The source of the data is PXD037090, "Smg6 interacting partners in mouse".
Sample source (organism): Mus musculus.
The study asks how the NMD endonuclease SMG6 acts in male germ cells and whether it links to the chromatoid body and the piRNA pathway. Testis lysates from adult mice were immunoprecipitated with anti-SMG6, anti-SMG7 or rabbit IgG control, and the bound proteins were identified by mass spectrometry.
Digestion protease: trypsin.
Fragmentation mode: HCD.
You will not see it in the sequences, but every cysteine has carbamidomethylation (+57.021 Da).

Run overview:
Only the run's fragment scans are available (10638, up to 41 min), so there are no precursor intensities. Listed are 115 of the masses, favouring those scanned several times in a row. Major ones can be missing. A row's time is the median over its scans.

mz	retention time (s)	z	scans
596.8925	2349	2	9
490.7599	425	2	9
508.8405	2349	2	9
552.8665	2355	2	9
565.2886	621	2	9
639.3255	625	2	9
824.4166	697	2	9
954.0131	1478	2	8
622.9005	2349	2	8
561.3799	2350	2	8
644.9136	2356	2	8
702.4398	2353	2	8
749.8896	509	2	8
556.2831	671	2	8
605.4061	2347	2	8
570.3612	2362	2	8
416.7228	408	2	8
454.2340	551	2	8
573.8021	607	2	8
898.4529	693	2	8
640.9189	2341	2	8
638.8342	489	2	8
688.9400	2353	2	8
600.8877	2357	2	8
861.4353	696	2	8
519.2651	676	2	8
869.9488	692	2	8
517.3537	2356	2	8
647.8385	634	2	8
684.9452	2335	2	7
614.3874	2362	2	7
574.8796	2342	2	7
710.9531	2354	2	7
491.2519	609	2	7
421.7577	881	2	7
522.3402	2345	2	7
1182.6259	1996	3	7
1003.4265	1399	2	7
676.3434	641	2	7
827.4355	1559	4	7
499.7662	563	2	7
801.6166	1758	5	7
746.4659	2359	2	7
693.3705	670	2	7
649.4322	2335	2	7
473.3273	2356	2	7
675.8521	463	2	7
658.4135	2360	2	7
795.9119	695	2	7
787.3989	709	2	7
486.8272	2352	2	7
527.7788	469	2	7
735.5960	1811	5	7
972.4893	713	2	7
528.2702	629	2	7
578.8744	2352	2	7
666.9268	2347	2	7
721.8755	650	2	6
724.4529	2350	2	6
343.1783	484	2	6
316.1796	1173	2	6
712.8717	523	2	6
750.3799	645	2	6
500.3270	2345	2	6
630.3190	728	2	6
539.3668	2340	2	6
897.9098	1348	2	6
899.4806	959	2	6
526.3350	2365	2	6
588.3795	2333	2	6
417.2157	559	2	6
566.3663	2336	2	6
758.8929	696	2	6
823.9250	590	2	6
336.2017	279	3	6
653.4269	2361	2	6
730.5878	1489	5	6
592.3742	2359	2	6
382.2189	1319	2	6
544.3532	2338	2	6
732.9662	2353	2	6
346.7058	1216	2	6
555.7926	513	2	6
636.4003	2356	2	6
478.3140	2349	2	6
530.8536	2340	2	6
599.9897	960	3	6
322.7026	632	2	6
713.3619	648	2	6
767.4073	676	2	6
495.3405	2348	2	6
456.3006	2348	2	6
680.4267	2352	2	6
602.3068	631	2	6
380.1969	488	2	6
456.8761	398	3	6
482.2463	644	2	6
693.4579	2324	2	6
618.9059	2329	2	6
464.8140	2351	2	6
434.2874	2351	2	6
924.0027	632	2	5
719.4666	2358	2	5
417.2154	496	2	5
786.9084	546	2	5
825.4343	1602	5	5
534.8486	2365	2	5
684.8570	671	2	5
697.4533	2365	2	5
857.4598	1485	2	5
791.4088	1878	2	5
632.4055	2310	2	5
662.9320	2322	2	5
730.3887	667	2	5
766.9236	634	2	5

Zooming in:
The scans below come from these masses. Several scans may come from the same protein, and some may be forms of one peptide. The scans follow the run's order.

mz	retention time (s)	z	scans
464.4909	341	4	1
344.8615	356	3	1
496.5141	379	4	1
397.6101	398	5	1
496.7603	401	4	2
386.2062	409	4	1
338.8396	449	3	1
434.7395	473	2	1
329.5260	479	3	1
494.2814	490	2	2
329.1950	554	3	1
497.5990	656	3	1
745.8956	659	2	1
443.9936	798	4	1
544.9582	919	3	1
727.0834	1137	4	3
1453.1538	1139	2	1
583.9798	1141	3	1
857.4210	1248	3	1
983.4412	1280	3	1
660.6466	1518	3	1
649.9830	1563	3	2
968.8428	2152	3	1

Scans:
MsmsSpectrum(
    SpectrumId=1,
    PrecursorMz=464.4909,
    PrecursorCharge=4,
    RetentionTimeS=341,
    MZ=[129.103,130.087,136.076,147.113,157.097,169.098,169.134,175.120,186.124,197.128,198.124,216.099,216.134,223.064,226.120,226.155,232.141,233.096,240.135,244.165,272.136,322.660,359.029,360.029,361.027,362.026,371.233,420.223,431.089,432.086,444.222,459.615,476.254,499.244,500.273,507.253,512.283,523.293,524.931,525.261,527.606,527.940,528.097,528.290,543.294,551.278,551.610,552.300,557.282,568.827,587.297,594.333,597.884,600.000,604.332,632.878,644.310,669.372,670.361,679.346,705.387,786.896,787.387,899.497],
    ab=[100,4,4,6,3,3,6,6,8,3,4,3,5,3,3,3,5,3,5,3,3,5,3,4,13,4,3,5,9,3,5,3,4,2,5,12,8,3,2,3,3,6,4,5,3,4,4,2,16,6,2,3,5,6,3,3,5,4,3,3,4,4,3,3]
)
Rank 1: GKPSQSQKQELHSGTSR
Confidence: high
Also possible: none found
Labelled peaks: b2-NH3 = 169.098; y1 = 175.120; b2 = 186.124; y6 2+ = 322.660; y4 = 420.223; b9-H2O 2+ = 476.254; y9-NH3 2+ = 499.244; y5 = 507.253; y14 3+ = 524.931; y14 3+ isotope = 525.261; y15 3+ = 557.282; y6 = 644.310; y12 2+ = 679.346; y14 2+ = 786.896

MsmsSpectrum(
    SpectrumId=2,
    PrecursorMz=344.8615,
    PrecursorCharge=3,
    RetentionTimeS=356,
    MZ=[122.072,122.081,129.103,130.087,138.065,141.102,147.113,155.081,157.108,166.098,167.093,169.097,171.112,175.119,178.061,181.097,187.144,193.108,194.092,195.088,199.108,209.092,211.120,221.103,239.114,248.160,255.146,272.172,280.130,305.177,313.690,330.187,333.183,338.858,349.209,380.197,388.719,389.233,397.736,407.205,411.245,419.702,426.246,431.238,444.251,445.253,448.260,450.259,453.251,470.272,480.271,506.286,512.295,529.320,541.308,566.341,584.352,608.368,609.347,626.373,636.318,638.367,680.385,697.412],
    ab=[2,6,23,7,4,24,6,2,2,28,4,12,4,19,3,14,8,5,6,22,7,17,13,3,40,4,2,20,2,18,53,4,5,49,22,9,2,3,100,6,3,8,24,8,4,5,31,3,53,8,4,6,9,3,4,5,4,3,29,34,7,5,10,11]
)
Rank 1: HTPAPTRPR
Confidence: very high
Also possible: none found
Labelled peaks: int. PA-CO = 141.102; y1-H2O = 157.108; int. PA = 169.097; int. TP-CO = 171.112; y1 = 175.119; int. TP-H2O = 181.097; int. TP = 199.108; a2 = 211.120; b2-H2O = 221.103; b2 = 239.114; y2-NH3 = 255.146; y2 = 272.172; y5-NH3 2+ = 305.177; y5 2+ = 313.690; prec-H2O 3+ = 338.858; y6 2+ = 349.209; y7 2+ = 397.736; b4 = 407.205; y3-NH3 = 411.245; int. APTR = 426.246; y8 2+ = 448.260; y4-NH3 = 512.295; y4 = 529.320; y5-H2O = 608.368; y5-NH3 = 609.347; y5 = 626.373; y6-NH3 = 680.385; y6 = 697.412

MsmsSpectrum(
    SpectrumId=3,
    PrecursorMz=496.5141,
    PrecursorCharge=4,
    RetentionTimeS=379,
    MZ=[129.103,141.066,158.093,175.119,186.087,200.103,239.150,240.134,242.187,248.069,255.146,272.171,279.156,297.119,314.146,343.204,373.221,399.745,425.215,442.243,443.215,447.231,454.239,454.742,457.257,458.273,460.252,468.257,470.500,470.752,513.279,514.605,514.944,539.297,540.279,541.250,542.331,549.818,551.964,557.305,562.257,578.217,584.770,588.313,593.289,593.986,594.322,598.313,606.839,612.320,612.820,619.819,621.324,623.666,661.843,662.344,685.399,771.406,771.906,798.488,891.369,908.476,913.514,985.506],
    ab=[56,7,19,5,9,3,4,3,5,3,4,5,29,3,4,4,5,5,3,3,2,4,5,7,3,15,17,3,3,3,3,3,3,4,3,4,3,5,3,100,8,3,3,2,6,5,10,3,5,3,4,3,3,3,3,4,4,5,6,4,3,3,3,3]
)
Rank 1: NAQKSNQNGKDLKPSTPR
Confidence: very high
Also possible: none found
Labelled peaks: a2 = 158.093; y1 = 175.119; b2 = 186.087; int. AQ = 200.103; int. LK = 242.187; y2-NH3 = 255.146; y2 = 272.171; y5 2+ = 279.156; b3-NH3 = 297.119; b3 = 314.146; y6 2+ = 343.204; y3 = 373.221; y7 2+ = 399.745; b4-NH3 = 425.215; b4 = 442.243; b8 2+ = 443.215; y8 2+ = 457.257; y4 = 460.252; y14 3+ = 514.605; y14 3+ isotope = 514.944; y5-H2O = 539.297; y5-NH3 = 540.279; y10 2+ = 549.818; y5 = 557.305; b11-NH3 2+ = 584.770; b11 2+ = 593.289; y11 2+ = 606.839; y17 3+ = 623.666; y6 = 685.399; y14 2+ = 771.406; y14 2+ isotope = 771.906; y7 = 798.488; y8 = 913.514

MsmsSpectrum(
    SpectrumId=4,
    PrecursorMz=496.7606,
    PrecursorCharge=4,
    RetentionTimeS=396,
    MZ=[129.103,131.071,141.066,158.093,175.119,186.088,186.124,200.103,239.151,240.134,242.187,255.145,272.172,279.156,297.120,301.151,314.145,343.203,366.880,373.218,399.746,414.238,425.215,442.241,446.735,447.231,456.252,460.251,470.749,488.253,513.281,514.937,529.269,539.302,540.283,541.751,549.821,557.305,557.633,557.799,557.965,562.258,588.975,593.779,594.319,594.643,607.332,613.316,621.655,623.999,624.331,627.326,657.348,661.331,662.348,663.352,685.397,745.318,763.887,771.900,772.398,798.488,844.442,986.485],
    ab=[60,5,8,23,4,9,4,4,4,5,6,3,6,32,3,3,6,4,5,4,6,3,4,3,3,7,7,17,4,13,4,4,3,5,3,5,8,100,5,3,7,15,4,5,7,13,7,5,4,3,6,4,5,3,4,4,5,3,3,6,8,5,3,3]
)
Relative to scan 3, the neutral mass is about 0.99 Da heavier. Shared peaks include scan 3's y4, y5, y5 2+, y6, y6 2+, y7, y7 2+ and y10 2+. Shifted by that mass, divided by the ion's charge: scan 3's b11 2+ to 593.779, y11 2+ to 607.332, y14 2+ to 771.900, y14 3+ to 514.937, y17 3+ to 623.999.
Rank 1: NAQKSNQN(+0.98)GKDLKPSTPR
Confidence: very high
Also possible: none found
Labelled peaks: a2 = 158.093; y1 = 175.119; b2 = 186.088; int. GK = 186.124; int. AQ = 200.103; int. LK = 242.187; y2-NH3 = 255.145; y2 = 272.172; y5 2+ = 279.156; b3-NH3 = 297.120; int. N(+0.98)GK = 301.151; b3 = 314.145; y6 2+ = 343.203; y10 3+ = 366.880; y3 = 373.218; y7 2+ = 399.746; int. GKDL = 414.238; b4-NH3 = 425.215; b4 = 442.241; y4 = 460.251; y14 3+ = 514.937; b5 = 529.269; y5-NH3 = 540.283; y10 2+ = 549.821; y5 = 557.305; y15 3+ = 557.633; y15 3+ isotope = 557.965; b11 2+ = 593.779; y11 2+ = 607.332; y17 3+ = 623.999; y17 3+ isotope = 624.331; y12-H2O 2+ = 662.348; y6 = 685.397; y14 2+ = 771.900; y14 2+ isotope = 772.398; y7 = 798.488

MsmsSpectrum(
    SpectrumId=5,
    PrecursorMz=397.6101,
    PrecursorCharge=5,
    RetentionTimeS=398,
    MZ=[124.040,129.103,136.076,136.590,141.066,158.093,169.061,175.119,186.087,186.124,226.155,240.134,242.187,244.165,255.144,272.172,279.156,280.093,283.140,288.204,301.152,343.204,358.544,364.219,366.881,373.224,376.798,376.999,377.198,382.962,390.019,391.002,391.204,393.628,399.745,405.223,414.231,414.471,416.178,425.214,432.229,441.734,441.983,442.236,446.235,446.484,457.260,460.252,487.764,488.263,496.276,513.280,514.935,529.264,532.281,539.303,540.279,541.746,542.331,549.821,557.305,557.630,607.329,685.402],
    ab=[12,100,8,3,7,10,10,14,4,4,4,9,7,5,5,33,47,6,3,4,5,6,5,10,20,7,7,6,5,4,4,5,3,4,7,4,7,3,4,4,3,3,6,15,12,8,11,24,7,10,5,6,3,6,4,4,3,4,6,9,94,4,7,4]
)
The same neutral mass as scan 4, at another charge and at about the same time. The peaks in common include that scan's y6, y6 2+, y7 2+, y10 2+, y10 3+, y11 2+, y14 3+ and y15 3+.
Rank 1: NAQKSNQN(+0.98)GKDLKPSTPR
Confidence: high
Also possible: none found
Labelled peaks: y2 2+ = 136.590; a2 = 158.093; b2-NH3 = 169.061; y1 = 175.119; b2 = 186.087; int. GK = 186.124; int. KP = 226.155; int. LK = 242.187; y2-NH3 = 255.144; y2 = 272.172; y5 2+ = 279.156; int. N(+0.98)GK = 301.152; y6 2+ = 343.204; y10 3+ = 366.881; y3 = 373.224; y7 2+ = 399.745; y11 3+ = 405.223; int. N(+0.98)GKD = 416.178; b4-NH3 = 425.214; b4 = 442.236; y8 2+ = 457.260; y4 = 460.252; y14 3+ = 514.935; y5-NH3 = 540.279; y10 2+ = 549.821; y5 = 557.305; y15 3+ = 557.630; y11 2+ = 607.329; y6 = 685.402

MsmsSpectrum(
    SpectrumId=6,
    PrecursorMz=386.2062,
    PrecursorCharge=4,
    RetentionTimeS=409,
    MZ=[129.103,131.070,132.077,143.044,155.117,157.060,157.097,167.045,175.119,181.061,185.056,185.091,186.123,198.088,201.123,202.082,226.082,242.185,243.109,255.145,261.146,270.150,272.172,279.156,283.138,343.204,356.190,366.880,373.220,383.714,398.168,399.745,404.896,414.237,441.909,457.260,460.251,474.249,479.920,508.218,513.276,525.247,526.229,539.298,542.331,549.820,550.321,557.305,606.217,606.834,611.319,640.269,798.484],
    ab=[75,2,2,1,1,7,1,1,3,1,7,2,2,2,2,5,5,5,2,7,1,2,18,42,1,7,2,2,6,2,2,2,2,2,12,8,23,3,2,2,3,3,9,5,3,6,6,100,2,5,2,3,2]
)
Compared with scan 3, the neutral mass is about 441.23 Da lighter. The peaks in common include that scan's y5, y5 2+, y6 2+, y7, y7 2+, y8 2+, y10 2+ and y11 2+.
Rank 1: SNQNGKDLKPSTPR
Confidence: very high
Also possible: none found
Labelled peaks: int. PS-CO = 157.097; y1 = 175.119; b2-NH3 = 185.056; int. PS = 185.091; int. GK = 186.123; b2 = 202.082; int. LK = 242.185; int. NQ = 243.109; y2-NH3 = 255.145; y5-H2O 2+ = 270.150; y2 = 272.172; y5 2+ = 279.156; y6 2+ = 343.204; y3-NH3 = 356.190; y10 3+ = 366.880; y3 = 373.220; y7 2+ = 399.745; y11 3+ = 404.896; int. GKDL = 414.237; y8 2+ = 457.260; y4 = 460.251; y5-H2O = 539.298; y10 2+ = 549.820; y10 2+ isotope = 550.321; y5 = 557.305; y11 2+ = 606.834; y7 = 798.484

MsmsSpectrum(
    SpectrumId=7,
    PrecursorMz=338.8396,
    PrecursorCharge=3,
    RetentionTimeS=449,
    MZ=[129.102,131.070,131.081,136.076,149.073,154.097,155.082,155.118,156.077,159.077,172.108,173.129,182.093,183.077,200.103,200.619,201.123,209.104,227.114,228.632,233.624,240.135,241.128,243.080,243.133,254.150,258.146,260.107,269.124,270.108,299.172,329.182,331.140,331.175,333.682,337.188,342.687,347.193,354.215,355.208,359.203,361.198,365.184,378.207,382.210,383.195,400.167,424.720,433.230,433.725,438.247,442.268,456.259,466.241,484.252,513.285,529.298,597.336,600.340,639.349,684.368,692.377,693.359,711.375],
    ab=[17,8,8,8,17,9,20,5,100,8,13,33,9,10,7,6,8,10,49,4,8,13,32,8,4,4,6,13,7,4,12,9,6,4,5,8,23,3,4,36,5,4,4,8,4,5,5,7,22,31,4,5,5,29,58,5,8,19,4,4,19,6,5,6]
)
Rank 1: MQASIEKAH
Confidence: very high
Also possible: none found
Labelled peaks: int. AS-CO = 131.081; y1 = 156.077; int. AS = 159.077; int. QA-CO = 172.108; int. SI-CO = 173.129; int. QA = 200.103; int. SI = 201.123; y2-H2O = 209.104; y2 = 227.114; y4-H2O 2+ = 233.624; int. EK-H2O = 240.135; b2-NH3 = 243.080; int. IE = 243.133; int. EK = 258.146; b2 = 260.107; y5 2+ = 299.172; int. EKA = 329.182; b3 = 331.140; y6-H2O 2+ = 333.682; y6 2+ = 342.687; y3 = 355.208; y7 2+ = 378.207; b4-H2O = 400.167; y8-H2O 2+ = 433.230; y8-NH3 2+ = 433.725; int. IEKA = 442.268; y4-H2O = 466.241; y4 = 484.252; y5 = 597.336; y6 = 684.368

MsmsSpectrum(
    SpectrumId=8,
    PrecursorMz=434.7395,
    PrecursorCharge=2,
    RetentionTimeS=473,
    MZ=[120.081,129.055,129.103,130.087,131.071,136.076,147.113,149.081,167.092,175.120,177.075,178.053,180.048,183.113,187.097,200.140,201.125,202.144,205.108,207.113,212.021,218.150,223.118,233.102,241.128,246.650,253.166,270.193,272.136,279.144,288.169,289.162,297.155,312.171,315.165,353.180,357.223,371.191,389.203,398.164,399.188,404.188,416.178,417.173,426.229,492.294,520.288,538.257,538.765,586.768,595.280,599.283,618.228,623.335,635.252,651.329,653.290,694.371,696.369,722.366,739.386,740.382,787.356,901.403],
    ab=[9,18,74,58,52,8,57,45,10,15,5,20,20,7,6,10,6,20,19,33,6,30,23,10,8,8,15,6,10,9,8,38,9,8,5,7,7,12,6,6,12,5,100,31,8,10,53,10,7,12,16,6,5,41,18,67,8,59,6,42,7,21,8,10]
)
Rank 1: IRSYMAK
Confidence: very high
Also possible: none found
Labelled peaks: y1-H2O = 129.103; y1-NH3 = 130.087; imm Y = 136.076; y1 = 147.113; y2-H2O = 200.140; y2-NH3 = 201.125; y2 = 218.150; b2-NH3 = 253.166; b2 = 270.193; b3 = 357.223; prec-NH3 2+ = 426.229; a4 = 492.294; b4 = 520.288; y5 = 599.283; a5 = 623.335; b5 = 651.329; a6 = 694.371; b6 = 722.366

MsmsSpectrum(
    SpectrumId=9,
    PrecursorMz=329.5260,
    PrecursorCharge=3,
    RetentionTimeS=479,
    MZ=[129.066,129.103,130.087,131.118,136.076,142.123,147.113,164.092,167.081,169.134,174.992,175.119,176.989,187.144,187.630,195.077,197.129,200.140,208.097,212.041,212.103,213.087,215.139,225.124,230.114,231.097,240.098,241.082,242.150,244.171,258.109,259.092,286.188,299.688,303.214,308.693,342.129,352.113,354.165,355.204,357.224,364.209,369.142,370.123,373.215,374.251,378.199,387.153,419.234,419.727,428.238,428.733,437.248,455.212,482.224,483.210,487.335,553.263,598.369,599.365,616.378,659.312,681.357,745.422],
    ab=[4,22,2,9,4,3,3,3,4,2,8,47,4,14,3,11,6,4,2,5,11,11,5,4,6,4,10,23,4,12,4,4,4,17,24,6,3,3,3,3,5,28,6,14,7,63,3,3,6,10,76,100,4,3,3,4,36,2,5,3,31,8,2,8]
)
Rank 1: IQEELAKR
Confidence: very high
Also possible: none found
Labelled peaks: y1 = 175.119; y3 2+ = 187.630; int. AK = 200.140; b2-NH3 = 225.124; int. QE-CO = 230.114; int. EE-CO = 231.097; int. QE-H2O = 240.098; int. EE-H2O = 241.082; b2 = 242.150; y4 2+ = 244.171; int. QE = 258.109; int. EE = 259.092; y2-NH3 = 286.188; y5-H2O 2+ = 299.688; y2 = 303.214; y5 2+ = 308.693; b3-NH3 = 354.165; y3-NH3 = 357.224; y6-H2O 2+ = 364.209; int. QEE-H2O = 369.142; y6 2+ = 373.215; y3 = 374.251; int. QEE = 387.153; y7-H2O 2+ = 428.238; y7-NH3 2+ = 428.733; y7 2+ = 437.248; b4-H2O = 482.224; b4-NH3 = 483.210; y4 = 487.335; y5-H2O = 598.369; y5 = 616.378; y6 = 745.422

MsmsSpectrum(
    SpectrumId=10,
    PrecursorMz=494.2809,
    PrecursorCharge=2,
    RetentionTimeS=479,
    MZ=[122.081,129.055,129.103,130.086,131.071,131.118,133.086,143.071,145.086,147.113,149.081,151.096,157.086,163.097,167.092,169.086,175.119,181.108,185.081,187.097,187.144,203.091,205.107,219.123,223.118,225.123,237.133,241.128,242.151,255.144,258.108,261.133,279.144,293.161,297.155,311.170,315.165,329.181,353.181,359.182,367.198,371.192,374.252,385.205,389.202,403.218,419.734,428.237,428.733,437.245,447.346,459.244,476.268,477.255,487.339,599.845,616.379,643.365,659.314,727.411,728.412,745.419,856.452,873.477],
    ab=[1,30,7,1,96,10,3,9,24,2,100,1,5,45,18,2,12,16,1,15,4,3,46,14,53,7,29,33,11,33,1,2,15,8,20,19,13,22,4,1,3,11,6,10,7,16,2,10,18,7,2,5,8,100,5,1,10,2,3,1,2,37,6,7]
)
Rank 1: IQEELAKR with an M+1 precursor
Confidence: high
Also possible: none found
Labelled peaks: y1 = 175.119; b2-NH3 = 225.123; b2 = 242.151; b3-H2O = 353.181; b3 = 371.192; y3 = 374.252; y7-H2O 2+ = 428.237; y7-NH3 2+ = 428.733; y7 2+ = 437.245; y4 = 487.339; y5 = 616.379; y6-H2O = 727.411; y6-H2O isotope = 728.412; y6 = 745.419; y7-NH3 = 856.452; y7 = 873.477

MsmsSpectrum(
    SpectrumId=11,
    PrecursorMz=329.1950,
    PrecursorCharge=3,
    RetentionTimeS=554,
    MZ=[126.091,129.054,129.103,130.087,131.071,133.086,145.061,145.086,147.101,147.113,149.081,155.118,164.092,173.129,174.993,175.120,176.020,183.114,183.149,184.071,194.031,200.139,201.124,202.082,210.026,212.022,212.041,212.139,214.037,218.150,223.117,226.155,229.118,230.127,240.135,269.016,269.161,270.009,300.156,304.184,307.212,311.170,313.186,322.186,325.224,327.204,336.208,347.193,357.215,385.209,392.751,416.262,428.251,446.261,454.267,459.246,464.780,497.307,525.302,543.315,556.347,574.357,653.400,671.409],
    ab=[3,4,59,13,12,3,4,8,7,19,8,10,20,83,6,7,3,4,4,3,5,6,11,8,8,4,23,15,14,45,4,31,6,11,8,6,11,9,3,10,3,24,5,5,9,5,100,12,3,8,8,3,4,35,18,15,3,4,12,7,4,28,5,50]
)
Rank 1: GGSLPKVEAK
Confidence: very high
Also possible: none found
Labelled peaks: y1-H2O = 129.103; y1-NH3 = 130.087; y1 = 147.113; b3-H2O = 184.071; y2-H2O = 200.139; y2-NH3 = 201.124; b3 = 202.082; y2 = 218.150; int. VEA = 300.156; int. PKV = 325.224; y6-H2O 2+ = 327.204; y6 2+ = 336.208; y3 = 347.193; int. KVE = 357.215; y7 2+ = 392.751; y4-H2O = 428.251; y4 = 446.261; int. PKVE = 454.267; y9 2+ = 464.780; int. PKVEA = 525.302; y5-H2O = 556.347; y5 = 574.357; y6-H2O = 653.400; y6 = 671.409

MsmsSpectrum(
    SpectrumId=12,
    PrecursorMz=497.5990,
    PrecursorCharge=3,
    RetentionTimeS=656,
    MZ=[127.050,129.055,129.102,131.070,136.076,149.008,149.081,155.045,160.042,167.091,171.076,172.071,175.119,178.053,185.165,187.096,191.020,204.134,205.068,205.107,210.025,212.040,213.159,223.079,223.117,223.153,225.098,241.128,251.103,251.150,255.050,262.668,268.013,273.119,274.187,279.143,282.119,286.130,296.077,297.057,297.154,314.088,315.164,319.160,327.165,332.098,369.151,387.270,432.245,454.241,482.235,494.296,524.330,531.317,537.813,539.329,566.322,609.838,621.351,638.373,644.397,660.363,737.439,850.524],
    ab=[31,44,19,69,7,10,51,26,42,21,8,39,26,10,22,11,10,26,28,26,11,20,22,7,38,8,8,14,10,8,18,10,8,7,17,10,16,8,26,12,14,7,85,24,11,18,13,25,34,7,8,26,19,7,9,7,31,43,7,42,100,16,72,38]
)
Rank 1: GNTSGSHIVNHLVR
Confidence: very high
Also possible: none found
Labelled peaks: b2-NH3 = 155.045; b2 = 172.071; y1 = 175.119; y4 2+ = 262.668; b3 = 273.119; y2 = 274.187; int. GSH = 282.119; int. SGSH = 369.151; y3 = 387.270; y8 2+ = 494.296; y4 = 524.330; y9 2+ = 537.813; y10 2+ = 566.322; y11 2+ = 609.838; y5-NH3 = 621.351; y5 = 638.373; y12 2+ = 660.363; y6 = 737.439; y7 = 850.524

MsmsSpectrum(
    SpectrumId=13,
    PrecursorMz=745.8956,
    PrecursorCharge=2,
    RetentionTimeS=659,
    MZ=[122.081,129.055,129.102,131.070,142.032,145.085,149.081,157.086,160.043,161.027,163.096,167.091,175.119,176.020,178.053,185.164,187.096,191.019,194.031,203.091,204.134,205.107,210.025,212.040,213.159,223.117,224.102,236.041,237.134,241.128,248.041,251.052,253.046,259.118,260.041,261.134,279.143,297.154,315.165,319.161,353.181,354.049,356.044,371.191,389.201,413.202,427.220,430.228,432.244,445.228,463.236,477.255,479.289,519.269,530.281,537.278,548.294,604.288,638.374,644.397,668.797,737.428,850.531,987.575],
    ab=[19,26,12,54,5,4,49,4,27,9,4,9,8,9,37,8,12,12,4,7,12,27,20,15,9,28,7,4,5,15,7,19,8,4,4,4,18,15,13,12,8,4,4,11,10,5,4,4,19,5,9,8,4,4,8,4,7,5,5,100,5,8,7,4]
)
The same neutral mass as scan 12, at another charge and at about the same time. Recurring here: that scan's y1, y5, y6 and y7.
Rank 1: GNTSGSHIVNHLVR
Confidence: high
Also possible: none found
Labelled peaks: y1 = 175.119; b9 2+ = 427.220; y5 = 638.374; y6 = 737.428; y7 = 850.531; y8 = 987.575

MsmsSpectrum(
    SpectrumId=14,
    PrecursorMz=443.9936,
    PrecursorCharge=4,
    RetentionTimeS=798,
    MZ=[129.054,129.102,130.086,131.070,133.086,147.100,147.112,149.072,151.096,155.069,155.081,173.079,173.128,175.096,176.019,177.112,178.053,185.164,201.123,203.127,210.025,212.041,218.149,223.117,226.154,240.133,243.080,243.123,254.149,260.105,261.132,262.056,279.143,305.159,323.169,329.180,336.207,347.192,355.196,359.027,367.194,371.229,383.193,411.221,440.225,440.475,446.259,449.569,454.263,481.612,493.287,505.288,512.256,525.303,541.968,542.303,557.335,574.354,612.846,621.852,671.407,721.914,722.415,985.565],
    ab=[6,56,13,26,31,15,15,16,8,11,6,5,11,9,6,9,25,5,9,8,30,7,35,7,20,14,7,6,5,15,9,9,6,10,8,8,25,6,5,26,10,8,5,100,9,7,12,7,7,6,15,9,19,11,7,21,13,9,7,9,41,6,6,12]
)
Relative to scan 11, the neutral mass is about 787.38 Da heavier. Recurring here: that scan's y1, y2, y3, y4, y5, y6 and y6 2+.
Rank 1: MQASIEKGGSLPKVEAK
Confidence: very high
Also possible: none found
Labelled peaks: y1-H2O = 129.102; y1-NH3 = 130.086; y1 = 147.112; y2-NH3 = 201.123; y2 = 218.149; b2-NH3 = 243.080; b2 = 260.105; y3-H2O = 329.180; y6 2+ = 336.207; y3 = 347.192; int. GSLP = 355.196; int. IEK = 371.229; y4 = 446.259; int. PKVE = 454.263; y14 3+ = 481.612; y10 2+ = 493.287; y15 3+ = 505.288; int. PKVEA = 525.303; y11 2+ = 557.335; y5 = 574.354; y12-H2O 2+ = 612.846; y12 2+ = 621.852; y6 = 671.407; y14 2+ = 721.914; y14 2+ isotope = 722.415; y10 = 985.565

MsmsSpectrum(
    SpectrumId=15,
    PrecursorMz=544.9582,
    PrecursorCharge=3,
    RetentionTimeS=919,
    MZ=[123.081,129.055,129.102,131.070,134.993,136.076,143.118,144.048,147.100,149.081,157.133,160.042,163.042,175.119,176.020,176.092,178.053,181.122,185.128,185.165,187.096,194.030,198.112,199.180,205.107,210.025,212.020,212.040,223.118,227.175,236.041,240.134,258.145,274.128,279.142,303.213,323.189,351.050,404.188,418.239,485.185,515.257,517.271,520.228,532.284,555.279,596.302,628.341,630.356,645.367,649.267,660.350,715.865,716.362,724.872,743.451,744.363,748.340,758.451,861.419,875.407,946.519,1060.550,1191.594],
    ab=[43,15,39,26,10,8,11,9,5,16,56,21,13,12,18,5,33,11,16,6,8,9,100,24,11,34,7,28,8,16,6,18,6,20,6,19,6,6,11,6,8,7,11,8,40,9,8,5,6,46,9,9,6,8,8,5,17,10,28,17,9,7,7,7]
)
Rank 1: AIEKMNGMLLNDRK
Confidence: very high
Also possible: none found
Labelled peaks: y1-H2O = 129.102; a2 = 157.133; b2 = 185.128; y2 = 303.213; y5 2+ = 323.189; y3 = 418.239; y4-NH3 = 515.257; y4 = 532.284; y10 2+ = 596.302; y5-NH3 = 628.341; y5 = 645.367; y11 2+ = 660.350; y12-H2O 2+ = 715.865; y12-NH3 2+ = 716.362; y12 2+ = 724.872; b7 = 744.363; y6 = 758.451; b8 = 875.407; y8 = 946.519; y9 = 1060.550; y10 = 1191.594

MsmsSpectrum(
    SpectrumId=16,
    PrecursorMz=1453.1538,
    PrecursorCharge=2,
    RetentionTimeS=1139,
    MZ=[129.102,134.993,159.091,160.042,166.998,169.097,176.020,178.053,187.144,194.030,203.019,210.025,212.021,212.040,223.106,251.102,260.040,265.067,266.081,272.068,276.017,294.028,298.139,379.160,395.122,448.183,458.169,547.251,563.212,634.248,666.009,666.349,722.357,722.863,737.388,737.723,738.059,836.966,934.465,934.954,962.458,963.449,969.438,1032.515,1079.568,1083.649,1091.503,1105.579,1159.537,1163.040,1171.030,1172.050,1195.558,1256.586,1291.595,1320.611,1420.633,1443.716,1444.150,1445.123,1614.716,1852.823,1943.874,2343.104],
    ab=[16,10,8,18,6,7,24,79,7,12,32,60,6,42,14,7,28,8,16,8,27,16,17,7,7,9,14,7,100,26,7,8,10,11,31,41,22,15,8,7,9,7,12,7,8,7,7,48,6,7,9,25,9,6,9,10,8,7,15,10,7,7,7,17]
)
Rank 1: SYQSVTCQVTHEGHTVEKSLAPAECS
Confidence: very high
Also possible: none found
Labelled peaks: a2 = 223.106; b2 = 251.102; y2 = 266.081; int. PAE = 298.139; b3 = 379.160; y3 = 395.122; b4-H2O = 448.183; int. PAEC = 458.169; b5-H2O = 547.251; y5 = 563.212; y6 = 634.248; y9 = 962.458; y10 = 1091.503; b21-H2O 2+ = 1163.040; y21 2+ = 1171.030; b21 2+ = 1172.050; b11 = 1291.595; b24 2+ = 1320.611; b12 = 1420.633; prec-H2O 2+ = 1444.150; b14 = 1614.716; y17 = 1852.823; b17 = 1943.874; b21 = 2343.104

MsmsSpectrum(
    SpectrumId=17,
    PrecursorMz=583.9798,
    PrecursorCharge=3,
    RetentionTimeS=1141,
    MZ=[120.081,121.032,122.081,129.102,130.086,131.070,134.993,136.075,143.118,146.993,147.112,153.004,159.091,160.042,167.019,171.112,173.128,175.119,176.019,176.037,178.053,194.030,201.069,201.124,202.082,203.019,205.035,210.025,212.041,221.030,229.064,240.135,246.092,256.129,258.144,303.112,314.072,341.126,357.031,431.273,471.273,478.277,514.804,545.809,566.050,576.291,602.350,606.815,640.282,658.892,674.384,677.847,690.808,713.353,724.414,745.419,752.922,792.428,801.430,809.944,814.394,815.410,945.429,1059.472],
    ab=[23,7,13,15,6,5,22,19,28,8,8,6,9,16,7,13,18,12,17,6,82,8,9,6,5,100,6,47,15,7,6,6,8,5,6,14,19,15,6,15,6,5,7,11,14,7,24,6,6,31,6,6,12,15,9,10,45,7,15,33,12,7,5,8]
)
Rank 1: MNGMLLNDRKVFVGR
Confidence: very high
Also possible: none found
Labelled peaks: imm F = 120.081; y1 = 175.119; b2-NH3 = 229.064; b2 = 246.092; b3 = 303.112; y7 2+ = 431.273; y4 = 478.277; y9 2+ = 545.809; y10 2+ = 602.350; y11 2+ = 658.892; y12 2+ = 724.414; y13 2+ = 752.922; y14-NH3 2+ = 801.430; y14 2+ = 809.944

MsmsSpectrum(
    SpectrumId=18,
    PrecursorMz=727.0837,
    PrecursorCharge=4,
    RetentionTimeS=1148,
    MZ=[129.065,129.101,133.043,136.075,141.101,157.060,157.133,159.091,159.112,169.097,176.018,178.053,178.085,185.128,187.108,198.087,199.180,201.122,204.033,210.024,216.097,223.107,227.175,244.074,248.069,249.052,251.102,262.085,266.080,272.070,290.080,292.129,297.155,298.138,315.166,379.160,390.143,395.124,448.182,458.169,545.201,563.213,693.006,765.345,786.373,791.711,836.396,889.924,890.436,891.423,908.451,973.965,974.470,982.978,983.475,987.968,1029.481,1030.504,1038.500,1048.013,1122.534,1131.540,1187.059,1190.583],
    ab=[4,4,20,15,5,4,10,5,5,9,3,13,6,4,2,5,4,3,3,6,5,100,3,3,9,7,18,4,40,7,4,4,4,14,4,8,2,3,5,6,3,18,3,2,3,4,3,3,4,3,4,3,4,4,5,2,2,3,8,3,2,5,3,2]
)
Same neutral mass as scan 16, in a different charge state and at about the same time. The peaks in common include that scan's b2, b3, y2, y3 and y5.
Rank 1: SYQSVTCQVTHEGHTVEKSLAPAECS
Confidence: low
Also possible: none found
Labelled peaks: imm C(cam) = 133.043; imm Y = 136.075; int. AP-CO = 141.101; int. LA-CO = 157.133; int. SV-CO = 159.112; int. AP = 169.097; int. LA = 185.128; int. SV = 187.108; int. QS-H2O = 198.087; int. VT = 201.122; int. QS = 216.097; a2 = 223.107; int. TC-H2O = 244.074; y2-H2O = 248.069; b2 = 251.102; int. TC = 262.085; y2 = 266.080; int. EC-H2O = 272.070; int. EC = 290.080; int. YQ = 292.129; int. QSV-H2O = 297.155; int. PAE = 298.138; int. QSV = 315.166; b3 = 379.160; int. TCQ = 390.143; y3 = 395.124; b4-H2O = 448.182; int. PAEC = 458.169; y5-H2O = 545.201; y5 = 563.213

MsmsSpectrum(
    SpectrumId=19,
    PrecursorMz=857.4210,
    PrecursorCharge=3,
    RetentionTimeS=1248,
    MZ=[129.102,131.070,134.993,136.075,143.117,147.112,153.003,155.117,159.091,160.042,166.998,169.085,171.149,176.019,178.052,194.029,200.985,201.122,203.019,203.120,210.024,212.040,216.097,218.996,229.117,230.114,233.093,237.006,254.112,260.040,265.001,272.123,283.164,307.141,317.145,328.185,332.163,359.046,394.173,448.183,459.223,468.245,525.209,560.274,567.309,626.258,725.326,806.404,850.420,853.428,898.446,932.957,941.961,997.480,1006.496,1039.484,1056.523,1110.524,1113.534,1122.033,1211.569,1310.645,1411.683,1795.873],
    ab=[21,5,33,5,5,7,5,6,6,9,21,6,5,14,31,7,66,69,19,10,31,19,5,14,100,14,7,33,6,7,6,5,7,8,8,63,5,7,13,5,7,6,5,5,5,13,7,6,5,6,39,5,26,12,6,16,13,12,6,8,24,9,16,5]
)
Rank 1: DIVMTQSPSSLTVTAGEKVTMSCK
Confidence: very high
Also possible: none found
Labelled peaks: y1-H2O = 129.102; y1 = 147.112; a2 = 201.122; int. QS = 216.097; b2 = 229.117; int. TQ = 230.114; int. MT = 233.093; int. SPS-H2O = 254.112; int. SPS = 272.123; y2 = 307.141; int. TQS = 317.145; b3 = 328.185; int. VMT = 332.163; y3 = 394.173; int. MTQS = 448.183; b4 = 459.223; y4 = 525.209; b5 = 560.274; y5 = 626.258; y6 = 725.326; y15 2+ = 806.404; y7 = 853.428; y17 2+ = 898.446; y18-H2O 2+ = 932.957; y18 2+ = 941.961; y19-NH3 2+ = 997.480; y9 = 1039.484; y20 2+ = 1056.523; y10 = 1110.524; y21 2+ = 1122.033; y11 = 1211.569; y12 = 1310.645; y13 = 1411.683; y17 = 1795.873

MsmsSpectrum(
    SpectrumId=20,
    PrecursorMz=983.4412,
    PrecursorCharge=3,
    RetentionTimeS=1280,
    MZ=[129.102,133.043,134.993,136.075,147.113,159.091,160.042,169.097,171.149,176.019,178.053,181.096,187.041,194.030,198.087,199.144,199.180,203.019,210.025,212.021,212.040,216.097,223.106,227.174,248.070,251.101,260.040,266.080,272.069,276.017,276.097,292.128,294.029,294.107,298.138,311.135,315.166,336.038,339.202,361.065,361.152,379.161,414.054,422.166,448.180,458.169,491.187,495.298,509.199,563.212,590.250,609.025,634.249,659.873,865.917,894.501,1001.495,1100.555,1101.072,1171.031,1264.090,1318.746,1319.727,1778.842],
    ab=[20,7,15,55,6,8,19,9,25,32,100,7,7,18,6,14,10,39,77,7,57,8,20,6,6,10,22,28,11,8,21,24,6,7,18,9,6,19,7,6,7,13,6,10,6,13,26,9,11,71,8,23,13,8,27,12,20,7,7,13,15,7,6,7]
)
Rank 1: (+43.01)-SYQSVTCQVTHEGHTVEKSLAPAECS
Confidence: very low
Also possible: none found
Labelled peaks: imm C(cam) = 133.043; imm Y = 136.075; y2-H2O = 248.070; y2 = 266.080; b2-H2O = 276.097; b2 = 294.107; int. PAE = 298.138; int. QSV = 315.166; int. VTC = 361.152; int. YQS = 379.161; b3 = 422.166; int. PAEC = 458.169; b4-H2O = 491.187; b4 = 509.199; y5 = 563.212; b5-H2O = 590.250; y6 = 634.249; y21 2+ = 1171.031; y23 2+ = 1264.090

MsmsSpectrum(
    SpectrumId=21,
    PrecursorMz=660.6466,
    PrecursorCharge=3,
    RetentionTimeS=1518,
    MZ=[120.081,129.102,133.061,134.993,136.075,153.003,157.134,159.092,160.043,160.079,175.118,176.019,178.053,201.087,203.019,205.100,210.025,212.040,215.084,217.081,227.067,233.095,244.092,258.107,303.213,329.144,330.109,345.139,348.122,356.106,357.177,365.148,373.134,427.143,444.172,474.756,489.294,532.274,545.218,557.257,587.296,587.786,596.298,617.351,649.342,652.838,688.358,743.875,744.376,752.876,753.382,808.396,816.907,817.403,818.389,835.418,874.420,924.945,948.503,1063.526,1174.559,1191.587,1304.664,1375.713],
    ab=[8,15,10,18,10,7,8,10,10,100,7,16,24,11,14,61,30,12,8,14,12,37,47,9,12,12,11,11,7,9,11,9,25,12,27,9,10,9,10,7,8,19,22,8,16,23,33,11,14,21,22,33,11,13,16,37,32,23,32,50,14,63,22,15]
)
Rank 1: MTDQEAIQDLW(+31.99)QWRK
Confidence: high
Also possible: MTDQEAIQDLWQW(+31.99)RK [very low]
The fragments leave the site open.
Labelled peaks under the best match: y1-H2O = 129.102; imm W = 159.092; int. EA = 201.087; a2 = 205.100; b2-H2O = 215.084; int. TD = 217.081; b2 = 233.095; int. DQ = 244.092; int. QE = 258.107; y2 = 303.213; int. QEA = 329.144; b3-H2O = 330.109; int. TDQ = 345.139; b3 = 348.122; int. IQD = 357.177; int. DQE = 373.134; int. DQEA = 444.172; y6 2+ = 474.756; y3 = 489.294; y7 2+ = 532.274; y8-H2O 2+ = 587.296; y8-NH3 2+ = 587.786; y8 2+ = 596.298; y4 = 617.351; y9 2+ = 652.838; y10 2+ = 688.358; y11-H2O 2+ = 743.875; y11-H2O 2+ isotope = 744.376; y11 2+ = 752.876; y11 2+ isotope = 753.382; y12-NH3 2+ = 808.396; y12 2+ = 816.907; y12 2+ isotope = 817.403; y5-NH3 = 818.389; y5 = 835.418; y13 2+ = 874.420; y14 2+ = 924.945; y6 = 948.503; y7 = 1063.526; y8-NH3 = 1174.559; y8 = 1191.587; y9 = 1304.664; y10 = 1375.713

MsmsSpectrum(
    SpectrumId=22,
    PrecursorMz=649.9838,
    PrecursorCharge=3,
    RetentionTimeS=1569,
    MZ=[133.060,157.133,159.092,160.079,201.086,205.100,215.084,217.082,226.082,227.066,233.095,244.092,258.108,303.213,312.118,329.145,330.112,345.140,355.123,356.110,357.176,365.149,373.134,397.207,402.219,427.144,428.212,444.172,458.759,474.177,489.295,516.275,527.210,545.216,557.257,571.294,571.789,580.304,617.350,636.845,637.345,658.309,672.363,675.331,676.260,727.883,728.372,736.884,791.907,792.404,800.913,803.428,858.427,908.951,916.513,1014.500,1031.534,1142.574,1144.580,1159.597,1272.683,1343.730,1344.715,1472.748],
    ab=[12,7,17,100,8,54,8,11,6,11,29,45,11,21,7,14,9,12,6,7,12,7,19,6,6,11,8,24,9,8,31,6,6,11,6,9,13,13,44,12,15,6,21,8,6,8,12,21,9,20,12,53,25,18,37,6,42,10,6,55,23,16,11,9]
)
Relative to scan 21, the neutral mass is about 31.99 Da lighter. Shared peaks include that scan's b2, y2, y3 and y4. Shifted by that mass, divided by the ion's charge: that scan's y5 to 803.428, y6 to 916.513, y6 2+ to 458.759, y7 to 1031.534, y7 2+ to 516.275.
Rank 1: MTDQEAIQDLWQWRK
Confidence: very high
Also possible: none found
Labelled peaks: imm W = 159.092; int. EA = 201.086; a2 = 205.100; b2-H2O = 215.084; int. TD = 217.082; b2 = 233.095; int. DQ = 244.092; int. QE = 258.108; y2 = 303.213; int. QEA = 329.145; b3-H2O = 330.112; int. TDQ = 345.140; int. DQE-H2O = 355.123; int. IQD = 357.176; int. DQE = 373.134; y5 2+ = 402.219; int. AIQD = 428.212; int. DQEA = 444.172; y6 2+ = 458.759; y3 = 489.295; y7 2+ = 516.275; y8-H2O 2+ = 571.294; y8-NH3 2+ = 571.789; y8 2+ = 580.304; y4 = 617.350; y9 2+ = 636.845; y9 2+ isotope = 637.345; y10 2+ = 672.363; b6 = 676.260; y11-H2O 2+ = 727.883; y11-NH3 2+ = 728.372; y11 2+ = 736.884; y12-H2O 2+ = 791.907; y12-NH3 2+ = 792.404; y12 2+ = 800.913; y5 = 803.428; y13 2+ = 858.427; y14 2+ = 908.951; y6 = 916.513; y7 = 1031.534; y8-NH3 = 1142.574; y8 = 1159.597; y9 = 1272.683; y10 = 1343.730; y11 = 1472.748

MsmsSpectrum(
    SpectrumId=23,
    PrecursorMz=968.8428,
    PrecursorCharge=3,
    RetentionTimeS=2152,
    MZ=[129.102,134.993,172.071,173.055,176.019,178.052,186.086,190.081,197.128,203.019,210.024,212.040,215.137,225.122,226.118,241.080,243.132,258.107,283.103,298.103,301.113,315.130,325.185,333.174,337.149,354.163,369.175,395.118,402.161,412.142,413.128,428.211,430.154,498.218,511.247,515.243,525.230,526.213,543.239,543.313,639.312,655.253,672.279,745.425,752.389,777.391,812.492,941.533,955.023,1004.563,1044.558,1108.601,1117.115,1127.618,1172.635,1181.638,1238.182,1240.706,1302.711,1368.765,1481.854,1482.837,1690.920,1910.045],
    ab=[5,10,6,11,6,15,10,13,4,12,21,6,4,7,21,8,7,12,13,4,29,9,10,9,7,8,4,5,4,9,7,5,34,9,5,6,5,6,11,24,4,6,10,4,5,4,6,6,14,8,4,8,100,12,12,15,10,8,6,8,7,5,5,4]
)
Rank 1: DGQELEPQVGEQLLQLWERLPLGEK
Confidence: very high
Also possible: none found
Labelled peaks: y1-H2O = 129.102; b2 = 173.055; int. GQ = 186.086; int. EL-CO = 215.137; int. EL-H2O = 225.122; int. PQ = 226.118; int. EL = 243.132; int. QE = 258.107; b3-H2O = 283.103; b3 = 301.113; int. GQE = 315.130; int. PQV = 325.185; y3 = 333.174; a4 = 402.161; b4-H2O = 412.142; b4-NH3 = 413.128; int. GQEL = 428.211; b4 = 430.154; int. PQVGE = 511.247; a5 = 515.243; b5-H2O = 525.230; b5-NH3 = 526.213; b5 = 543.239; y5 = 543.313; b6-NH3 = 655.253; b6 = 672.279; y7 = 812.492; y8 = 941.533; y16 2+ = 955.023; y17 2+ = 1004.563; y19-NH3 2+ = 1108.601; y19 2+ = 1117.115; y9 = 1127.618; y20-H2O 2+ = 1172.635; y20 2+ = 1181.638; y21 2+ = 1238.182; y10 = 1240.706; y22 2+ = 1302.711; y11 = 1368.765; y12 = 1481.854

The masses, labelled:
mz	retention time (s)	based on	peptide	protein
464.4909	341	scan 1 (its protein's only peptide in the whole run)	GKPSQSQKQELHSGTSR	Pop1 (rests on one peptide)
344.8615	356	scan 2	HTPAPTRPR	UPF0561 protein C2orf68 homolog (Q149G0)
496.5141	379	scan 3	NAQKSNQNGKDLKPSTPR	Npm1
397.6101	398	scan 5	NAQKSNQN(+0.98)GKDLKPSTPR	Npm1
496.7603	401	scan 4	NAQKSNQN(+0.98)GKDLKPSTPR	Npm1
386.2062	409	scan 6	SNQNGKDLKPSTPR	Npm1
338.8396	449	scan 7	MQASIEKAH	a variant or close relative of Npm1
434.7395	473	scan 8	IRSYMAK	Rpl29
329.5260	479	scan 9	IQEELAKR	UPF0561 protein C2orf68 homolog (Q149G0)
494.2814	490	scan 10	IQEELAKR with an M+1 precursor	UPF0561 protein C2orf68 homolog (Q149G0)
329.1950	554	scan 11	GGSLPKVEAK	Npm1
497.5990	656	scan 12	GNTSGSHIVNHLVR	Upf1
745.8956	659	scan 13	GNTSGSHIVNHLVR	Upf1
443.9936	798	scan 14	MQASIEKGGSLPKVEAK	Npm1
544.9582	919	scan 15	AIEKMNGMLLNDRK	Pabpc1
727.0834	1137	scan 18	SYQSVTCQVTHEGHTVEKSLAPAECS (uncertain)	-
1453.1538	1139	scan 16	SYQSVTCQVTHEGHTVEKSLAPAECS	-
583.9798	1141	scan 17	MNGMLLNDRKVFVGR	Pabpc1
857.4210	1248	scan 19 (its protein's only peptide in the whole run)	DIVMTQSPSSLTVTAGEKVTMSCK	Igkv8-19 (rests on one peptide)
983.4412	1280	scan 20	(+43.01)-SYQSVTCQVTHEGHTVEKSLAPAECS (only a guess)	-
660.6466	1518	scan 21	MTDQEAIQDLW(+31.99)QWRK (site uncertain)	Npm1
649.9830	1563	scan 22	MTDQEAIQDLWQWRK	Npm1
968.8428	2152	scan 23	DGQELEPQVGEQLLQLWERLPLGEK	Ythdc2

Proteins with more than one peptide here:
- Scans 2, 9 and 10: 2 peptides of UPF0561 protein C2orf68 homolog (Q149G0). These scans cover residues 55-63 and 155-162 of its 166 residues.
- Scans 3, 4, 5, 6, 7, 11, 14, 21 and 22: 6 peptides of Nucleophosmin (Npm1, Q61937) or of its close relatives.
- Scans 15 and 17: 2 peptides of Polyadenylate-binding protein 1 (Pabpc1, P29341). These scans cover residues 154-172 of its 636 residues.